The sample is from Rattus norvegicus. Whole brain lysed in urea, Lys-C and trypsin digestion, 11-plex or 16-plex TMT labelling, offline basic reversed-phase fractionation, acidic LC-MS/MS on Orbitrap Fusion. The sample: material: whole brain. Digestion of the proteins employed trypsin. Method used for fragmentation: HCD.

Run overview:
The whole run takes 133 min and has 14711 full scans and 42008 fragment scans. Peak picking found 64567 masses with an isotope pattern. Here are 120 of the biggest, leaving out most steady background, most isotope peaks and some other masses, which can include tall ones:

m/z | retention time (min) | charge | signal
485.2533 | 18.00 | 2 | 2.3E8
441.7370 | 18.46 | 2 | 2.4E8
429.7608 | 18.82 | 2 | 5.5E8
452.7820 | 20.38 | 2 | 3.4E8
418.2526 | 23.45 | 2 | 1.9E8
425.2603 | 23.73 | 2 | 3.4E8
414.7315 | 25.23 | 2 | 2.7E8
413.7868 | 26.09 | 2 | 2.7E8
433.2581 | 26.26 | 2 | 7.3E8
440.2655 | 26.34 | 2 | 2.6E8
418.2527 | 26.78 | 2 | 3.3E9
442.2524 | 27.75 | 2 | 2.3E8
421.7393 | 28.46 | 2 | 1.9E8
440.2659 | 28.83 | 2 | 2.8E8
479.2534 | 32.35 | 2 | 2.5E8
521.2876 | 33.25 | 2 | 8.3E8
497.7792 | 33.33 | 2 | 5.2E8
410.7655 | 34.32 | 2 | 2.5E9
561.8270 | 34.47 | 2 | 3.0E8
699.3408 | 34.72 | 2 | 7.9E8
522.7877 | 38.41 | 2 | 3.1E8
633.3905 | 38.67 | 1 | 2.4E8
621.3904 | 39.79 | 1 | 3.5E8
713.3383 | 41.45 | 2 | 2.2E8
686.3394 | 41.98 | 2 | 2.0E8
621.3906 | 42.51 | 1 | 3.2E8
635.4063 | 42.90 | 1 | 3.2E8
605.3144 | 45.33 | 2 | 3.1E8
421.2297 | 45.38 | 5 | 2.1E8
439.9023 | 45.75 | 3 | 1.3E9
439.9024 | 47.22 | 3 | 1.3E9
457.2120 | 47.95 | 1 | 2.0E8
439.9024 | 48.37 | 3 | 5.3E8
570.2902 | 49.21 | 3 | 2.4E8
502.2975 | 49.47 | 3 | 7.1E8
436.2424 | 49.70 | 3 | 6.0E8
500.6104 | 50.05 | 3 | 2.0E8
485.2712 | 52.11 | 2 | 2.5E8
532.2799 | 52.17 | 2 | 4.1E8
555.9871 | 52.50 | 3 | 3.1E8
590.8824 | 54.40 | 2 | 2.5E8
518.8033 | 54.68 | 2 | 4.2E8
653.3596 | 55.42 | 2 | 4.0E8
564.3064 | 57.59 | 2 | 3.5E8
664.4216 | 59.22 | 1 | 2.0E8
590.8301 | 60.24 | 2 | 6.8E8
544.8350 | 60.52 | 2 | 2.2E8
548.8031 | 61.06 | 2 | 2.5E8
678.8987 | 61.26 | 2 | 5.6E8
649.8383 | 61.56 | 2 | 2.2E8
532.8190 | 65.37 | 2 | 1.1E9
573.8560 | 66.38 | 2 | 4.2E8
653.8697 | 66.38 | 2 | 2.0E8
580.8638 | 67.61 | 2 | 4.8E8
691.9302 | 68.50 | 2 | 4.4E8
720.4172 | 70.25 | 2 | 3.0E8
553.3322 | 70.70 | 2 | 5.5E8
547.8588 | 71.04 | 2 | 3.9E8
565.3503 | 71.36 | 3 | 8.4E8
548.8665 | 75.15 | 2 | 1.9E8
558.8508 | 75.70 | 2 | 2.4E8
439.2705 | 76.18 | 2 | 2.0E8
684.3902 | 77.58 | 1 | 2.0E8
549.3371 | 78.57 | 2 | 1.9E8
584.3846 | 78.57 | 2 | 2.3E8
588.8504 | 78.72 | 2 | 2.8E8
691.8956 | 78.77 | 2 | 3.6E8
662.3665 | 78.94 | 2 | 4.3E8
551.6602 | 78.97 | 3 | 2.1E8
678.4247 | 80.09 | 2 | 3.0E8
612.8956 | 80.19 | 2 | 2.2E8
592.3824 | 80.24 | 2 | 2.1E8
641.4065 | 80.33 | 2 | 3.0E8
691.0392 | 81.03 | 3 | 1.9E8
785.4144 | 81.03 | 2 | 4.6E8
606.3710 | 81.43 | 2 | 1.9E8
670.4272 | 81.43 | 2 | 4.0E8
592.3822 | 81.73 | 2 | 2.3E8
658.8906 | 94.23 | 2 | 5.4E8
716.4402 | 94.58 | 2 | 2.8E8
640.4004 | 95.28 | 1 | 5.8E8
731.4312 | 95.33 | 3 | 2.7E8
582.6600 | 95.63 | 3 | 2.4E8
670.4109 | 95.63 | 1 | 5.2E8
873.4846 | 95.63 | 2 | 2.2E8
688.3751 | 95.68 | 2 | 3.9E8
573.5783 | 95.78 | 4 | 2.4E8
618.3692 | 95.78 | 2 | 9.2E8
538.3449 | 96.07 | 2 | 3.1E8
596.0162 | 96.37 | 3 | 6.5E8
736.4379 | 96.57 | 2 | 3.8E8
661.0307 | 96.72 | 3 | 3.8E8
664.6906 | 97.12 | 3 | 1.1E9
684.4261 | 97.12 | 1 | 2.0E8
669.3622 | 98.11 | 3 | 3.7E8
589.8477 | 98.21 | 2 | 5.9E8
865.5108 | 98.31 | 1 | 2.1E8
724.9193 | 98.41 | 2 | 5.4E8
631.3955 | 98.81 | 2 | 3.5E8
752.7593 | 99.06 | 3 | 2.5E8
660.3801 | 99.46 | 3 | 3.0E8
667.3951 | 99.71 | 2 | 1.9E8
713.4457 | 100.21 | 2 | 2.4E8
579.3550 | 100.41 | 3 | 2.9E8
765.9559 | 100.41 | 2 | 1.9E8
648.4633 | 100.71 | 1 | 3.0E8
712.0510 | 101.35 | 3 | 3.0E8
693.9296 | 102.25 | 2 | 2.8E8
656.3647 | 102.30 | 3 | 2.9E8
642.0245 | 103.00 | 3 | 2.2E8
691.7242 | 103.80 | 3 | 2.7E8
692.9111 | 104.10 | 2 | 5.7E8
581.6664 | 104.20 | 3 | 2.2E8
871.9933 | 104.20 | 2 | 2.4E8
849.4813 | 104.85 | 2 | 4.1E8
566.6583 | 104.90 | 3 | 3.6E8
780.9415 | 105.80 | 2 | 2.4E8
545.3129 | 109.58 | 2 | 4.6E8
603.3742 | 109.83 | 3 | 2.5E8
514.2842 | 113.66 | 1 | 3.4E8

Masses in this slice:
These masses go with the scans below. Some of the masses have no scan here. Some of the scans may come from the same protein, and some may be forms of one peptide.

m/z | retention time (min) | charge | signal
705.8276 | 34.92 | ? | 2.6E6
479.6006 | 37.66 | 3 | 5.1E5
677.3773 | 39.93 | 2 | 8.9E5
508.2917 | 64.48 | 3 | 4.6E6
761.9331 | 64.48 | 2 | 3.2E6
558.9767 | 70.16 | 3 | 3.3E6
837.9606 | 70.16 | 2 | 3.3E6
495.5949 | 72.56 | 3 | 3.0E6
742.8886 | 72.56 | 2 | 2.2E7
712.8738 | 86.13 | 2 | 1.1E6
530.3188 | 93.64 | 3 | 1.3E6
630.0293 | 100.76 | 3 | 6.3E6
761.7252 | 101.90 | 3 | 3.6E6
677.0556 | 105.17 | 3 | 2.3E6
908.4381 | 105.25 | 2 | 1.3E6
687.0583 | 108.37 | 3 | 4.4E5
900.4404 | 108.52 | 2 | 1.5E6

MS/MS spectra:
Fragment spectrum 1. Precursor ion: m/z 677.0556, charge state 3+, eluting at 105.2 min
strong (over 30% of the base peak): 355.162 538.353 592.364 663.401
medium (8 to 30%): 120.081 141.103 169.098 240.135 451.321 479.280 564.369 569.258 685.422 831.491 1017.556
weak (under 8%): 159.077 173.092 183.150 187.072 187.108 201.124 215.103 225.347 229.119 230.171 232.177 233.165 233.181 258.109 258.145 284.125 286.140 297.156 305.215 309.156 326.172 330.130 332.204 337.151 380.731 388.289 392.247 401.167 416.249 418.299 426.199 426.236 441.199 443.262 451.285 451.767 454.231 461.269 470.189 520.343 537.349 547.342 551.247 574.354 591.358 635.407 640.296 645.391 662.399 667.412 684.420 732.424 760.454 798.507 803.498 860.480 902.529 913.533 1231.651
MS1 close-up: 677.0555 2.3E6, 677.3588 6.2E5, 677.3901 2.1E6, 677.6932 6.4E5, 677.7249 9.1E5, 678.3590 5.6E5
Top hit: [TMTpro]-SSLAPAADVDIFSK[TMTpro] [99%]
Source protein: RCG55996 (rCG_55996, A6IAZ6)
Interpreted peaks:
- 451.321: y_1
- 538.353: y_2
- 685.422: y_3
- 798.507: y_4
- 913.533: y_5
- 392.247: b_1
- 479.280: b_2
- 592.364: b_3
- 663.401: b_4
- 760.454: b_5
- 831.491: b_6
- 902.529: b_7
- 1017.556: b_8
- 1231.651: b_10
- 520.343: y_2-H2O
- 667.412: y_3-H2O
- 461.269: b_2-H2O
- 574.354: b_3-H2O
- 645.391: b_4-H2O
- 451.285: a_2
- 564.369: a_3
- 635.407: a_4
- 803.498: a_6
- 141.103: internal-AP-CO
- 159.077: internal-AD-CO
- 169.098: internal-AP
- 187.072: internal-AD
- 187.108: internal-DV-CO
- 201.124: internal-SL
- 215.103: internal-DV
- 229.119: internal-DI
- 240.135: internal-APA
- 258.109: internal-AAD
- 286.140: internal-ADV
- 330.130: internal-DVD
- 355.162: internal-PAAD
- 401.167: internal-ADVD
- 454.231: internal-PAADV
- 569.258: internal-PAADVD
- 120.081: immonium F
- 305.215: whole tag

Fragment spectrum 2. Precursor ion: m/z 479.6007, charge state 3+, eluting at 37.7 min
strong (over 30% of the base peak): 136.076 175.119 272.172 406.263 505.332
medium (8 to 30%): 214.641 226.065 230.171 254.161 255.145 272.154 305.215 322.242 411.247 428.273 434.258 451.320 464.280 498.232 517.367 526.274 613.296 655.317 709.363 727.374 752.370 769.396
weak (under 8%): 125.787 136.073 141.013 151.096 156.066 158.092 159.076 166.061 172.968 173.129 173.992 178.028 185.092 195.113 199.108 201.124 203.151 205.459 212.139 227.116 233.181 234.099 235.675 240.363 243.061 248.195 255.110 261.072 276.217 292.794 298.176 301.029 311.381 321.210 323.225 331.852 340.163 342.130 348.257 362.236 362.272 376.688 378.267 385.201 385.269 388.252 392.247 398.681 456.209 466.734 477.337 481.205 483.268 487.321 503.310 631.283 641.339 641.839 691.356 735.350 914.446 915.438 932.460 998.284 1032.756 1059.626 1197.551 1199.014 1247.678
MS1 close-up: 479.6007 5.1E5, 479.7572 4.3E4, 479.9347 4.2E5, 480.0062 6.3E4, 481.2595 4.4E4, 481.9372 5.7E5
Top hit: [TMTpro]-TVYPEDRPR [99%]
Source protein: Arginine/serine-rich protein 1 (Rsrp1, Q5U2S0)
Interpreted peaks:
- 175.119: y_1
- 272.172: y_2
- 428.273: y_3
- 214.641: y_3++
- 272.154: y_4++
- 769.396: y_6
- 385.201: y_6++
- 932.460: y_7
- 466.734: y_7++
- 406.263: b_1
- 505.332: b_2
- 158.092: y_1-NH3
- 254.161: y_2-H2O
- 255.145: y_2-NH3
- 411.247: y_3-NH3
- 526.274: y_4-NH3
- 655.317: y_5-NH3
- 752.370: y_6-NH3
- 376.688: y_6-NH3++
- 914.446: y_7-H2O
- 915.438: y_7-NH3
- 487.321: b_2-H2O
- 378.267: a_1
- 477.337: a_2
- 342.130: internal-PED
- 498.232: internal-PEDR
- 136.076: immonium Y
- 305.215: whole tag

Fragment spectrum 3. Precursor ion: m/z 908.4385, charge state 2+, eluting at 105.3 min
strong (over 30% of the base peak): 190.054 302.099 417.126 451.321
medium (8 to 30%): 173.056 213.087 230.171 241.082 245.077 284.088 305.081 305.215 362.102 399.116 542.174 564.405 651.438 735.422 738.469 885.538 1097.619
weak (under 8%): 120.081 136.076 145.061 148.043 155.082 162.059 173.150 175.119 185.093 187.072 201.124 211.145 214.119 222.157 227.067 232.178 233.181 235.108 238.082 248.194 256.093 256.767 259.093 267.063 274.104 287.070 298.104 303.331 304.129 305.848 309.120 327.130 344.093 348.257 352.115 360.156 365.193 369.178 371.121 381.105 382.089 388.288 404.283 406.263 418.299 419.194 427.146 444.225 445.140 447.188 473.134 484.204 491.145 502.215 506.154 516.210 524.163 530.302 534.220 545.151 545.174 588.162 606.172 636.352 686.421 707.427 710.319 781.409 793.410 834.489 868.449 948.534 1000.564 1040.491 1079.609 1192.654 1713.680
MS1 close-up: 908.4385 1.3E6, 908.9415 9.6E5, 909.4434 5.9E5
Top hit: [Acetyl]-M[Oxidation]DGEDIPDFSSLK[TMTpro] [99%]
Source protein: Nuclear distribution protein nudE-like 1 (Ndel1, Q78PB6)
Interpreted peaks:
- 451.321: y_1
- 564.405: y_2
- 651.438: y_3
- 738.469: y_4
- 885.538: y_5
- 1000.564: y_6
- 1097.619: y_7
- 190.054: b_1
- 305.081: b_2
- 362.102: b_3
- 491.145: b_4
- 606.172: b_5
- 1079.609: y_7-H2O
- 241.082: b_2-CH4SO
- 287.070: b_2-H2O
- 298.104: b_3-CH4SO
- 344.093: b_3-H2O
- 427.146: b_4-CH4SO
- 473.134: b_4-H2O
- 542.174: b_5-CH4SO
- 588.162: b_5-H2O
- 162.059: a_1
- 145.061: internal-DG-CO
- 173.056: internal-DG
- 185.093: internal-PD-CO
- 187.072: internal-GE
- 201.124: internal-SL
- 211.145: internal-IP
- 213.087: internal-PD
- 227.067: internal-ED-H2O
- 235.108: internal-FS
- 245.077: internal-ED
- 284.088: internal-DGE-H2O
- 302.099: internal-DGE
- 360.156: internal-PDF
- 417.126: internal-DGED
- 447.188: internal-PDFS
- 534.220: internal-PDFSS
- 120.081: immonium F
- 305.215: whole tag

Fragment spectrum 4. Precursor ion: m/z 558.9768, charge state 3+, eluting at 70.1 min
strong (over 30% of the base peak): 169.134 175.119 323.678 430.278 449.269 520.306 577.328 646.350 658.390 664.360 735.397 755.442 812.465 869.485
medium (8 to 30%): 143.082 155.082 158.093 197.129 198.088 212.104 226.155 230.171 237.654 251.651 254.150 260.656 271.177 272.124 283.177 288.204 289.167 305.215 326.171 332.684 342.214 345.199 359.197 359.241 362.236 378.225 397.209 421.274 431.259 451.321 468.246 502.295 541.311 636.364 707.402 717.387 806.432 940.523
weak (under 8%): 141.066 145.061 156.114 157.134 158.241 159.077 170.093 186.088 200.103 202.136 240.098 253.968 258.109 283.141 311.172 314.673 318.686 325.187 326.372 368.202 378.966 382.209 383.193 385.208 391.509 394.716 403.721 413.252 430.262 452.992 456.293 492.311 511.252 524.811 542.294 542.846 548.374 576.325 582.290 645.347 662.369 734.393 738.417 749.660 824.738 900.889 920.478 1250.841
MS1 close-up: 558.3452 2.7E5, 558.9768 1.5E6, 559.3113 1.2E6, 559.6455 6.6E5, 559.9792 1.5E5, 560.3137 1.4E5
Top hit: [TMTpro]-GSAGSAAGGPVEAAIR [99%]
Source protein: BolA-like protein 1 (Bola1, A0A8I6AAH7)
Interpreted peaks:
- 175.119: y_1
- 288.204: y_2
- 359.241: y_3
- 430.278: y_4
- 658.390: y_6
- 755.442: y_7
- 378.225: y_7++
- 812.465: y_8
- 869.485: y_9
- 940.523: y_10
- 362.236: b_1
- 449.269: b_2
- 520.306: b_3
- 577.328: b_4
- 664.360: b_5
- 735.397: b_6
- 806.432: b_7
- 920.478: b_9
- 158.093: y_1-NH3
- 271.177: y_2-NH3
- 342.214: y_3-NH3
- 413.252: y_4-NH3
- 541.311: y_5-H2O
- 542.294: y_5-NH3
- 738.417: y_7-NH3
- 431.259: b_2-H2O
- 502.295: b_3-H2O
- 646.350: b_5-H2O
- 717.387: b_6-H2O
- 421.274: a_2
- 492.311: a_3
- 636.364: a_5
- 707.402: a_6
- 141.066: internal-SA-H2O
- 143.082: internal-AA
- 145.061: internal-GS
- 155.082: internal-GP
- 159.077: internal-SA
- 169.134: internal-PV-CO
- 186.088: internal-AGG
- 197.129: internal-PV
- 200.103: internal-AAG
- 212.104: internal-GGP
- 254.150: internal-GPV
- 272.124: internal-EAA
- 283.141: internal-AGGP
- 311.172: internal-GGPV
- 326.171: internal-PVE
- 383.193: internal-GPVE
- 385.208: internal-EAAI
- 397.209: internal-PVEA
- 468.246: internal-PVEAA
- 305.215: whole tag

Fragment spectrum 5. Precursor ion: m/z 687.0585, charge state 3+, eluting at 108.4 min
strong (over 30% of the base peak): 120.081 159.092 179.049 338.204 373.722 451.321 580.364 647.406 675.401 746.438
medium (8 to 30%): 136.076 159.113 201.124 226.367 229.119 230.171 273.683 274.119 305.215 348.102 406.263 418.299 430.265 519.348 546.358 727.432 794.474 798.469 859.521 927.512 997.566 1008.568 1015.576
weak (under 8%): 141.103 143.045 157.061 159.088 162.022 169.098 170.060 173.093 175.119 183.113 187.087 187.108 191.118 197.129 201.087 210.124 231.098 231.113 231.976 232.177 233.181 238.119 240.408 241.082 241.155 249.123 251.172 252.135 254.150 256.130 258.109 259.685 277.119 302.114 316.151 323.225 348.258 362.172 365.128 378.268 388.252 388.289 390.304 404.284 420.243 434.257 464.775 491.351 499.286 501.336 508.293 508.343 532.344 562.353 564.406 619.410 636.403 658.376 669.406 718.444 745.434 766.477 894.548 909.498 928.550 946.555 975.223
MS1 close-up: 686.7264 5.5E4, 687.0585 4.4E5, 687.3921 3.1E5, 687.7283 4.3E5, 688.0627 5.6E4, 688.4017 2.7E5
Top hit: [TMTpro]-LQEALSSVEAFEK[TMTpro] [99%]
Source protein: Trafficking protein particle complex subunit 10 (Trappc10, F1MAQ4)
Interpreted peaks:
- 451.321: y_1
- 580.364: y_2
- 727.432: y_3
- 798.469: y_4
- 927.512: y_5
- 418.299: b_1
- 546.358: b_2
- 675.401: b_3
- 746.438: b_4
- 859.521: b_5
- 946.555: b_6
- 562.353: y_2-H2O
- 909.498: y_5-H2O
- 1008.568: y_6-H2O
- 658.376: b_3-NH3
- 928.550: b_6-H2O
- 1015.576: b_7-H2O
- 390.304: a_1
- 647.406: a_3
- 718.444: a_4
- 159.113: internal-SV-CO
- 169.098: internal-SV-H2O
- 173.093: internal-EA-CO
- 183.113: internal-LS-H2O
- 187.108: internal-SV
- 201.087: internal-EA
- 201.124: internal-LS
- 229.119: internal-VE
- 249.123: internal-FE-CO
- 258.109: internal-QE
- 277.119: internal-FE
- 316.151: internal-SVE
- 120.081: immonium F
- 305.215: whole tag

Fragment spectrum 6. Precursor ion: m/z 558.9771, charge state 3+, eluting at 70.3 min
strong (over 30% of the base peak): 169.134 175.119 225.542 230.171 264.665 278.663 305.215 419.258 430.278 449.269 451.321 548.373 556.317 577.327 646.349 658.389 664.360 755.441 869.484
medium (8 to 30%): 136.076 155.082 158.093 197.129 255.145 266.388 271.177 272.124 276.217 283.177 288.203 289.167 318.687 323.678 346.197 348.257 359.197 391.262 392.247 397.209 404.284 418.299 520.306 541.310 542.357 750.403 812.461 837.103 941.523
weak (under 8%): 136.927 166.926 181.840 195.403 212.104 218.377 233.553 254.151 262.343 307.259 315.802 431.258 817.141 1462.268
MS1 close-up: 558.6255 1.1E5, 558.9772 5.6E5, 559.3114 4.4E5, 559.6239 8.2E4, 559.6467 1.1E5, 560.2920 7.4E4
Same precursor as scan 4 and at about the same time. Shared peaks include that scan's b_5, y_1, y_2, y_4, y_6, y_7, y_8 and y_9.
Top hit: [TMTpro]-GSAGSAAGGPVEAAIR [99%]
Source protein: BolA-like protein 1 (Bola1, A0A8I6AAH7)
Interpreted peaks:
- 175.119: y_1
- 288.203: y_2
- 430.278: y_4
- 658.389: y_6
- 755.441: y_7
- 812.461: y_8
- 869.484: y_9
- 449.269: b_2
- 520.306: b_3
- 577.327: b_4
- 664.360: b_5
- 158.093: y_1-NH3
- 271.177: y_2-NH3
- 541.310: y_5-H2O
- 431.258: b_2-H2O
- 646.349: b_5-H2O
- 212.104: internal-GGP
- 254.151: internal-GPV
- 272.124: internal-EAA
- 397.209: internal-PVEA
- 305.215: whole tag

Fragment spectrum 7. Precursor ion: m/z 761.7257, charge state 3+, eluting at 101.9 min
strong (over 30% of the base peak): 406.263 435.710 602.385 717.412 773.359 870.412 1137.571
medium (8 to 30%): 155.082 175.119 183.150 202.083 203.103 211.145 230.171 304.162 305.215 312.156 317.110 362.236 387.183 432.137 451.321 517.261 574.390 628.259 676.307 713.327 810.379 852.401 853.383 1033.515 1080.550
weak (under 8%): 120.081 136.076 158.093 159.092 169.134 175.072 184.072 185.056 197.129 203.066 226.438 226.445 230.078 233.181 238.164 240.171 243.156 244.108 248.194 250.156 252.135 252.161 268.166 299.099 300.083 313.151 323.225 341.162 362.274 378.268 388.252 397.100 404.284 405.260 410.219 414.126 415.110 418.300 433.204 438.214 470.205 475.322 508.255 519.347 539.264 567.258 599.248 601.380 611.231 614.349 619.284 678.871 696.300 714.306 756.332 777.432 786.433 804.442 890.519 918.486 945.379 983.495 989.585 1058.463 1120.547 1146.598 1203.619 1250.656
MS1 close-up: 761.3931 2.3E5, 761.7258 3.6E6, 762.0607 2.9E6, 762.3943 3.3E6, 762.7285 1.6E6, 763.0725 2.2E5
Top hit: [TMTpro]-TPVDSNDLGPLPPGWEER [99%]
Source protein: E3 ubiquitin-protein ligase NEDD4 (Nedd4, Q62940)
Interpreted peaks:
- 175.119: y_1
- 304.162: y_2
- 433.204: y_3
- 619.284: y_4
- 676.307: y_5
- 773.359: y_6
- 387.183: y_6++
- 870.412: y_7
- 435.710: y_7++
- 983.495: y_8
- 1080.550: y_9
- 1137.571: y_10
- 1250.656: y_11
- 406.263: b_1
- 602.385: b_3
- 717.412: b_4
- 804.442: b_5
- 918.486: b_6
- 1033.515: b_7
- 1146.598: b_8
- 1203.619: b_9
- 158.093: y_1-NH3
- 756.332: y_6-NH3
- 852.401: y_7-H2O
- 853.383: y_7-NH3
- 1120.547: y_10-NH3
- 786.433: b_5-H2O
- 378.268: a_1
- 475.322: a_2
- 574.390: a_3
- 155.082: internal-GP
- 169.134: internal-PV-CO
- 175.072: internal-DS-CO
- 183.150: internal-PL-CO
- 184.072: internal-SN-H2O
- 185.056: internal-DS-H2O
- 197.129: internal-PV
- 202.083: internal-SN
- 203.066: internal-DS
- 211.145: internal-PL
- 230.078: internal-ND
- 244.108: internal-GW
- 252.135: internal-PPG
- 268.166: internal-LGP
- 299.099: internal-DSN-H2O
- 312.156: internal-PVD
- 317.110: internal-DSN
- 341.162: internal-PGW
- 432.137: internal-DSND
- 438.214: internal-PPGW
- 470.205: internal-PGWE
- 567.258: internal-PPGWE
- 599.248: internal-PGWEE
- 628.259: internal-PVDSND
- 696.300: internal-PPGWEE
- 159.092: immonium W
- 305.215: whole tag

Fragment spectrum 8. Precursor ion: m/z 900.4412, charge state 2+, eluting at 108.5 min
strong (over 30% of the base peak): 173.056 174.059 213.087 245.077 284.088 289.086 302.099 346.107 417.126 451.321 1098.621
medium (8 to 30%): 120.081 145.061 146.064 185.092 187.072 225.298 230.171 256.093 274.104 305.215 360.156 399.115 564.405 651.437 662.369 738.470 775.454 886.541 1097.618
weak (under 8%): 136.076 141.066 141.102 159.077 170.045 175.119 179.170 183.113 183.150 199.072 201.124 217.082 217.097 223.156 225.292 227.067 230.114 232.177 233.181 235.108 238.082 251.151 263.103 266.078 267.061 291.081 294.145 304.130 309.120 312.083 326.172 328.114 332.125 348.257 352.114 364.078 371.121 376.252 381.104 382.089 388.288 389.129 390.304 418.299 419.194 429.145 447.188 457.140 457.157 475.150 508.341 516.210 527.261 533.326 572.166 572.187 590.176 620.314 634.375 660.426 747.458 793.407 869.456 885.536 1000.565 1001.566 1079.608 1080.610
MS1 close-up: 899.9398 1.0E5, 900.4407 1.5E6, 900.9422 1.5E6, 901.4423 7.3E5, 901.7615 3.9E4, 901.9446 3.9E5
Relative to scan 3, the neutral mass is about 15.99 Da lighter. Shared peaks include that scan's y_1, y_2, y_3, y_4, y_5, y_6 and y_7. Shifted by that mass: scan 3's b_1 to 174.059, b_2 to 289.086, b_3 to 346.107, b_4 to 475.150, b_5 to 590.176.
Top hit: [Acetyl]-MDGEDIPDFSSLK[TMTpro] [99%]
Source protein: Nuclear distribution protein nudE-like 1 (Ndel1, Q78PB6)
Interpreted peaks:
- 451.321: y_1
- 564.405: y_2
- 651.437: y_3
- 738.470: y_4
- 885.536: y_5
- 1000.565: y_6
- 1097.618: y_7
- 174.059: b_1
- 289.086: b_2
- 346.107: b_3
- 475.150: b_4
- 590.176: b_5
- 1079.608: y_7-H2O
- 457.140: b_4-H2O
- 572.166: b_5-H2O
- 146.064: a_1
- 284.088: internal-DGE-H2O
- 302.099: internal-DGE
- 326.172: internal-DIP
- 360.156: internal-PDF
- 417.126: internal-DGED
- 447.188: internal-PDFS
- 120.081: immonium F
- 305.215: whole tag
- 1001.566: y_6 isotope

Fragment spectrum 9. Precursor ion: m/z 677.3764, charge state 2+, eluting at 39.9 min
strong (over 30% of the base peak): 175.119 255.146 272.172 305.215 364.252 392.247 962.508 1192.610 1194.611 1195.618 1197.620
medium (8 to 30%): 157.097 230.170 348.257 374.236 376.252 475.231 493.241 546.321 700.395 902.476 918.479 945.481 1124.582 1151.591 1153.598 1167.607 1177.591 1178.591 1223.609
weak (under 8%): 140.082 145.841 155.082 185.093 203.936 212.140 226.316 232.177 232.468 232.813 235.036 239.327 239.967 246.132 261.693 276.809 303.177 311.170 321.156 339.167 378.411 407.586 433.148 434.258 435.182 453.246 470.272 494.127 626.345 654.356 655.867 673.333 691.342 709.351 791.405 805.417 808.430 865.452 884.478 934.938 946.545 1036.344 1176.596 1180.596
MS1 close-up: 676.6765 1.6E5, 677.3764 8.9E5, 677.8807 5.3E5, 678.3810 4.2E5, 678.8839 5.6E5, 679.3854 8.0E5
Top hit: [TMTpro]-SPGPGPSPTPR [99%]
Source protein: Calmodulin regulated spectrin-associated protein family, member 3 (Camsap3, A0A8I6AHT4)
Interpreted peaks:
- 175.119: y_1
- 272.172: y_2
- 470.272: y_4
- 654.356: y_6
- 808.430: y_8
- 865.452: y_9
- 962.508: y_10
- 392.247: b_1
- 546.321: b_3
- 700.395: b_5
- 884.478: b_7
- 255.146: y_2-NH3
- 453.246: y_4-NH3
- 791.405: y_8-NH3
- 945.481: y_10-NH3
- 364.252: a_1
- 339.167: internal-PGPS
- 493.241: internal-PGPGPS
- 305.215: whole tag

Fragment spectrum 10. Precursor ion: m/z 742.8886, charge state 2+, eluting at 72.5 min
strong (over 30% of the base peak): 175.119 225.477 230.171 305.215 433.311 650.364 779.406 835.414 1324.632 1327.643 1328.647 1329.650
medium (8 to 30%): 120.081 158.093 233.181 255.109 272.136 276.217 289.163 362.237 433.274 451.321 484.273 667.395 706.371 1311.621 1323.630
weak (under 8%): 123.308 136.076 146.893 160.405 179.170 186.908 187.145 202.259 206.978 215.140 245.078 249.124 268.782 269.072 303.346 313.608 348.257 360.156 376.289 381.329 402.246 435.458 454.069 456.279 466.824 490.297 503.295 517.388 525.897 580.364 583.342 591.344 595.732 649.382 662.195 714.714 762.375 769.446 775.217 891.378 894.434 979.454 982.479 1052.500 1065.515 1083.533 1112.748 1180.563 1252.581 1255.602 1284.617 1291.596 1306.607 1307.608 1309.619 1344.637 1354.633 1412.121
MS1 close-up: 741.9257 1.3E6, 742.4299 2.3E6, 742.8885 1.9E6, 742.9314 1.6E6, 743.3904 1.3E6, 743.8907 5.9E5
Top hit: [TMTpro]-GAGTDEFTLNR [99%]
Source protein: Annexin A3 (Anxa3, P14669)
Interpreted peaks:
- 175.119: y_1
- 289.163: y_2
- 402.246: y_3
- 503.295: y_4
- 650.364: y_5
- 779.406: y_6
- 894.434: y_7
- 1052.500: y_9
- 362.237: b_1
- 433.274: b_2
- 490.297: b_3
- 591.344: b_4
- 706.371: b_5
- 835.414: b_6
- 982.479: b_7
- 1083.533: b_8
- 158.093: y_1-NH3
- 272.136: y_2-NH3
- 762.375: y_6-NH3
- 1065.515: b_8-H2O
- 120.081: immonium F
- 305.215: whole tag

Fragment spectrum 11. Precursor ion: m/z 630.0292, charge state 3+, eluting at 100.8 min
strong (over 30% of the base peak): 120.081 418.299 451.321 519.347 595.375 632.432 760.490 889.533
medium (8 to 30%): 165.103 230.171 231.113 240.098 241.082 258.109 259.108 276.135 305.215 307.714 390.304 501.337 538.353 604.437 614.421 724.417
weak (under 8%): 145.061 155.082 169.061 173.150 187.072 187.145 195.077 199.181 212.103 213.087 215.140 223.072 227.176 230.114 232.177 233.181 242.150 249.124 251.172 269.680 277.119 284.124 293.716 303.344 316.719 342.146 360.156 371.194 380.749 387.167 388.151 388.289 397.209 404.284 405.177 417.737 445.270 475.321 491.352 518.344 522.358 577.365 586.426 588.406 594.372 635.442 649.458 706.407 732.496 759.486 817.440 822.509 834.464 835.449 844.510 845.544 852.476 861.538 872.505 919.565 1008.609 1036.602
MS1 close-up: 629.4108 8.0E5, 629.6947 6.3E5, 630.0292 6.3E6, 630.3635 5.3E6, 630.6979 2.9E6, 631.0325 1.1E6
Top hit: [TMTpro]-LTLQEFQEGSK[TMTpro] [99%]
Source protein: Neuronal calcium sensor 1 (Ncs1, P62168)
Interpreted peaks:
- 451.321: y_1
- 538.353: y_2
- 269.680: y_2++
- 595.375: y_3
- 724.417: y_4
- 852.476: y_5
- 418.299: b_1
- 519.347: b_2
- 632.432: b_3
- 760.490: b_4
- 889.533: b_5
- 1036.602: b_6
- 577.365: y_3-H2O
- 706.407: y_4-H2O
- 834.464: y_5-H2O
- 835.449: y_5-NH3
- 417.737: y_5-H2O++
- 501.337: b_2-H2O
- 614.421: b_3-H2O
- 872.505: b_5-NH3
- 390.304: a_1
- 491.352: a_2
- 604.437: a_3
- 732.496: a_4
- 861.538: a_5
- 1008.609: a_6
- 145.061: internal-GS
- 169.061: internal-EG-H2O
- 187.072: internal-EG
- 187.145: internal-TL-CO
- 215.140: internal-TL
- 230.114: internal-QE-CO
- 240.098: internal-QE-H2O
- 242.150: internal-LQ
- 249.124: internal-EF-CO
- 258.109: internal-QE
- 259.108: internal-EF-H2O
- 276.135: internal-FQ
- 277.119: internal-EF
- 371.194: internal-LQE
- 387.167: internal-QEF-H2O
- 405.177: internal-QEF
- 120.081: immonium F
- 305.215: whole tag

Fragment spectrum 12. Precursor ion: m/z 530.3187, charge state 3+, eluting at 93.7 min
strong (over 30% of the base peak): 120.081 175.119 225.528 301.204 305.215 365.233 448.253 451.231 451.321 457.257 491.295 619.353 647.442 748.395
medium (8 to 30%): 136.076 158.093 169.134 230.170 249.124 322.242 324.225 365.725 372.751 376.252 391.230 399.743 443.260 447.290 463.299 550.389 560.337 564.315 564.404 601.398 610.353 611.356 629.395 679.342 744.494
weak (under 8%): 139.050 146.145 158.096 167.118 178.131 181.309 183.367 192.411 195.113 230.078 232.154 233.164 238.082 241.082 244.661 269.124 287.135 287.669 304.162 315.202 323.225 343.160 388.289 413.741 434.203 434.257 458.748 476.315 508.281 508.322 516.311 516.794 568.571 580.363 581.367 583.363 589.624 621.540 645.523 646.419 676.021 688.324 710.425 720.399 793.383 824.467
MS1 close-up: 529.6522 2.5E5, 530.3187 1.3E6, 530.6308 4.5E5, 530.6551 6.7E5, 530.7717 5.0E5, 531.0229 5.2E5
Top hit: [TMTpro]-WQEPPPVK[TMTpro] [99%]
Source protein: U4/U6 small nuclear ribonucleoprotein Prp31 (Prpf31, A6KS26)
Interpreted peaks:
- 451.321: y_1
- 550.389: y_2
- 647.442: y_3
- 324.225: y_3++
- 744.494: y_4
- 372.751: y_4++
- 491.295: b_1
- 619.353: b_2
- 748.395: b_3
- 463.299: a_1
- 720.399: a_3
- 305.215: whole tag

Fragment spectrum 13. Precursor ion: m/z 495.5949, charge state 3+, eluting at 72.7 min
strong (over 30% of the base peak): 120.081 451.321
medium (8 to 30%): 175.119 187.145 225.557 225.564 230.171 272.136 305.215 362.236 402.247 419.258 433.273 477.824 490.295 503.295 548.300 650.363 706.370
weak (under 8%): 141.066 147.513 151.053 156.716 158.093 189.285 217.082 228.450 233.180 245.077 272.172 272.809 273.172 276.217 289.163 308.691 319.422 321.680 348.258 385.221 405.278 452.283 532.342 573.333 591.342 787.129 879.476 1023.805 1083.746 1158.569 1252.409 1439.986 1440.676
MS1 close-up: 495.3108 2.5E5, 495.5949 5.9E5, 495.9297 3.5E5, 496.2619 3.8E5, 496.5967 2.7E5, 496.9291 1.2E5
Same neutral mass as scan 10, at another charge and at about the same time. Shared peaks include scan 10's b_3, b_4, b_5, y_1, y_2, y_3, y_4 and y_5.
Top hit: [TMTpro]-GAGTDEFTLNR [99%]
Source protein: Annexin A3 (Anxa3, P14669)
Interpreted peaks:
- 175.119: y_1
- 289.163: y_2
- 402.247: y_3
- 503.295: y_4
- 650.363: y_5
- 362.236: b_1
- 433.273: b_2
- 490.295: b_3
- 591.342: b_4
- 706.370: b_5
- 158.093: y_1-NH3
- 272.136: y_2-NH3
- 385.221: y_3-NH3
- 573.333: b_4-H2O
- 405.278: a_2
- 217.082: internal-TD
- 245.077: internal-DE
- 120.081: immonium F
- 305.215: whole tag

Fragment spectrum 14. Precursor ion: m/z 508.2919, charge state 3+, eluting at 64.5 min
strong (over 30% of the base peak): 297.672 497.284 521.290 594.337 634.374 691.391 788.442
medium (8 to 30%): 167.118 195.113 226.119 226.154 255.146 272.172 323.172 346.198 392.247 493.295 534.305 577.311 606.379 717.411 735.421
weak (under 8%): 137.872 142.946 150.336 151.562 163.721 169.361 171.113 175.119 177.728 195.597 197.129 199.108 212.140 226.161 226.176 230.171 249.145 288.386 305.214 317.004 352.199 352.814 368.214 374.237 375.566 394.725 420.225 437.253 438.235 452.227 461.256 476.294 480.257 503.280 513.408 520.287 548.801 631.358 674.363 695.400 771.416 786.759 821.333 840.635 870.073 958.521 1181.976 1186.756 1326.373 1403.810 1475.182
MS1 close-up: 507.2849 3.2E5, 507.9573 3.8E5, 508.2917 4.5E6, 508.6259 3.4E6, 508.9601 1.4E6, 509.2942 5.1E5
Top hit: [TMTpro]-SEITPPPPQPR [99%]
Source protein: Dihydrolipoamide acetyltransferase component of pyruvate dehydrogenase complex (Dbt, F7EMY8)
Interpreted peaks:
- 175.119: y_1
- 272.172: y_2
- 497.284: y_4
- 249.145: y_4++
- 594.337: y_5
- 297.672: y_5++
- 691.391: y_6
- 346.198: y_6++
- 788.442: y_7
- 394.725: y_7++
- 392.247: b_1
- 521.290: b_2
- 634.374: b_3
- 735.421: b_4
- 255.146: y_2-NH3
- 480.257: y_4-NH3
- 577.311: y_5-NH3
- 674.363: y_6-NH3
- 771.416: y_7-NH3
- 503.280: b_2-H2O
- 717.411: b_4-H2O
- 493.295: a_2
- 606.379: a_3
- 167.118: internal-PP-CO
- 171.113: internal-TP-CO
- 195.113: internal-PP
- 199.108: internal-TP
- 226.119: internal-PQ
- 323.172: internal-PPQ
- 420.225: internal-PPPQ
- 305.214: whole tag

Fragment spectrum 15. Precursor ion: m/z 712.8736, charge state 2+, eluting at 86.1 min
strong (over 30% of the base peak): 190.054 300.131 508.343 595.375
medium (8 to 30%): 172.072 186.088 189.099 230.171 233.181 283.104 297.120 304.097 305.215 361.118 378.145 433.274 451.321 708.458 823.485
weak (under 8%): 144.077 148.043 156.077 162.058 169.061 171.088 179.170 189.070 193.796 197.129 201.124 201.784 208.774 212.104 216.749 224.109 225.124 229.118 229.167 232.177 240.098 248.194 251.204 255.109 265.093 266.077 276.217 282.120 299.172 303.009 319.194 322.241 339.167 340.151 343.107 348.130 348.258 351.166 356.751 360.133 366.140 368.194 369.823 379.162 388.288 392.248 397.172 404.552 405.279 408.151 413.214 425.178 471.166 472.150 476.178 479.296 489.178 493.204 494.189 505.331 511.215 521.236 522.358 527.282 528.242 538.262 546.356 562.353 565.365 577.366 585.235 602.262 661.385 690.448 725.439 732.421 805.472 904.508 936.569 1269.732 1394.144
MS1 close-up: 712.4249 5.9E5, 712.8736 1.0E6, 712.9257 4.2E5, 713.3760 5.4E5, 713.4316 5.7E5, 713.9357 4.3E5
Top hit: [Acetyl]-M[Oxidation]NGQLDLSGK[TMTpro] [99%]
Source protein: RCG52996, isoform CRA_a (Tfg, Q6AYR1)
Interpreted peaks:
- 451.321: y_1
- 508.343: y_2
- 595.375: y_3
- 708.458: y_4
- 823.485: y_5
- 936.569: y_6
- 190.054: b_1
- 304.097: b_2
- 361.118: b_3
- 489.178: b_4
- 602.262: b_5
- 577.366: y_3-H2O
- 690.448: y_4-H2O
- 805.472: y_5-H2O
- 240.098: b_2-CH4SO
- 297.120: b_3-CH4SO
- 343.107: b_3-H2O
- 425.178: b_4-CH4SO
- 471.166: b_4-H2O
- 472.150: b_4-NH3
- 538.262: b_5-CH4SO
- 585.235: b_5-NH3
- 162.058: a_1
- 144.077: internal-NG-CO
- 172.072: internal-NG
- 186.088: internal-GQ
- 201.124: internal-LS
- 229.118: internal-LD
- 299.172: internal-GQL
- 300.131: internal-NGQ
- 413.214: internal-NGQL
- 305.215: whole tag

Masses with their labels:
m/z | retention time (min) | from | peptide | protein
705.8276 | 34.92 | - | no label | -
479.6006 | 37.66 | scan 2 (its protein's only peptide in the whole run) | [TMTpro]-TVYPEDRPR | Rsrp1 (rests on one peptide)
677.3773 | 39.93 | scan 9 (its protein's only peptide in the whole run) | [TMTpro]-SPGPGPSPTPR | Camsap3 (rests on one peptide)
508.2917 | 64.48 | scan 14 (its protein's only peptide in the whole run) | [TMTpro]-SEITPPPPQPR | Dbt (rests on one peptide)
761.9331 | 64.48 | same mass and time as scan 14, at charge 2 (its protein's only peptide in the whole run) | [TMTpro]-SEITPPPPQPR | Dbt (rests on one peptide)
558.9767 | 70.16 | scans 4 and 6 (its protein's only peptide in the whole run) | [TMTpro]-GSAGSAAGGPVEAAIR | Bola1 (rests on one peptide)
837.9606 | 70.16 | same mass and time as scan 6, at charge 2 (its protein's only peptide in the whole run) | [TMTpro]-GSAGSAAGGPVEAAIR | Bola1 (rests on one peptide)
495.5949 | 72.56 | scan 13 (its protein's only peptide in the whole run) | [TMTpro]-GAGTDEFTLNR | Anxa3 (rests on one peptide)
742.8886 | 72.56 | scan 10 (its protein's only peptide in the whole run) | [TMTpro]-GAGTDEFTLNR | Anxa3 (rests on one peptide)
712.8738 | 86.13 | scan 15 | [Acetyl]-M[Oxidation]NGQLDLSGK[TMTpro] | Tfg
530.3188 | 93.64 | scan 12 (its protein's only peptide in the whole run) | [TMTpro]-WQEPPPVK[TMTpro] | Prpf31 (rests on one peptide)
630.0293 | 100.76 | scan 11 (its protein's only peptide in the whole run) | [TMTpro]-LTLQEFQEGSK[TMTpro] | Ncs1 (rests on one peptide)
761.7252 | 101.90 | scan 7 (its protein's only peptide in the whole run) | [TMTpro]-TPVDSNDLGPLPPGWEER | Nedd4 (rests on one peptide)
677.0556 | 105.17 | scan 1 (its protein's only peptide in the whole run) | [TMTpro]-SSLAPAADVDIFSK[TMTpro] | RCG55996 (A6IAZ6) (rests on one peptide)
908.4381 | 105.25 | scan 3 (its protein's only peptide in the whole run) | [Acetyl]-M[Oxidation]DGEDIPDFSSLK[TMTpro] | Ndel1 (rests on one peptide)
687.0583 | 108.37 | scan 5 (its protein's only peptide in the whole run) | [TMTpro]-LQEALSSVEAFEK[TMTpro] | Trappc10 (rests on one peptide)
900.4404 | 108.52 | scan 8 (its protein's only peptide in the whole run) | [Acetyl]-MDGEDIPDFSSLK[TMTpro] | Ndel1 (rests on one peptide)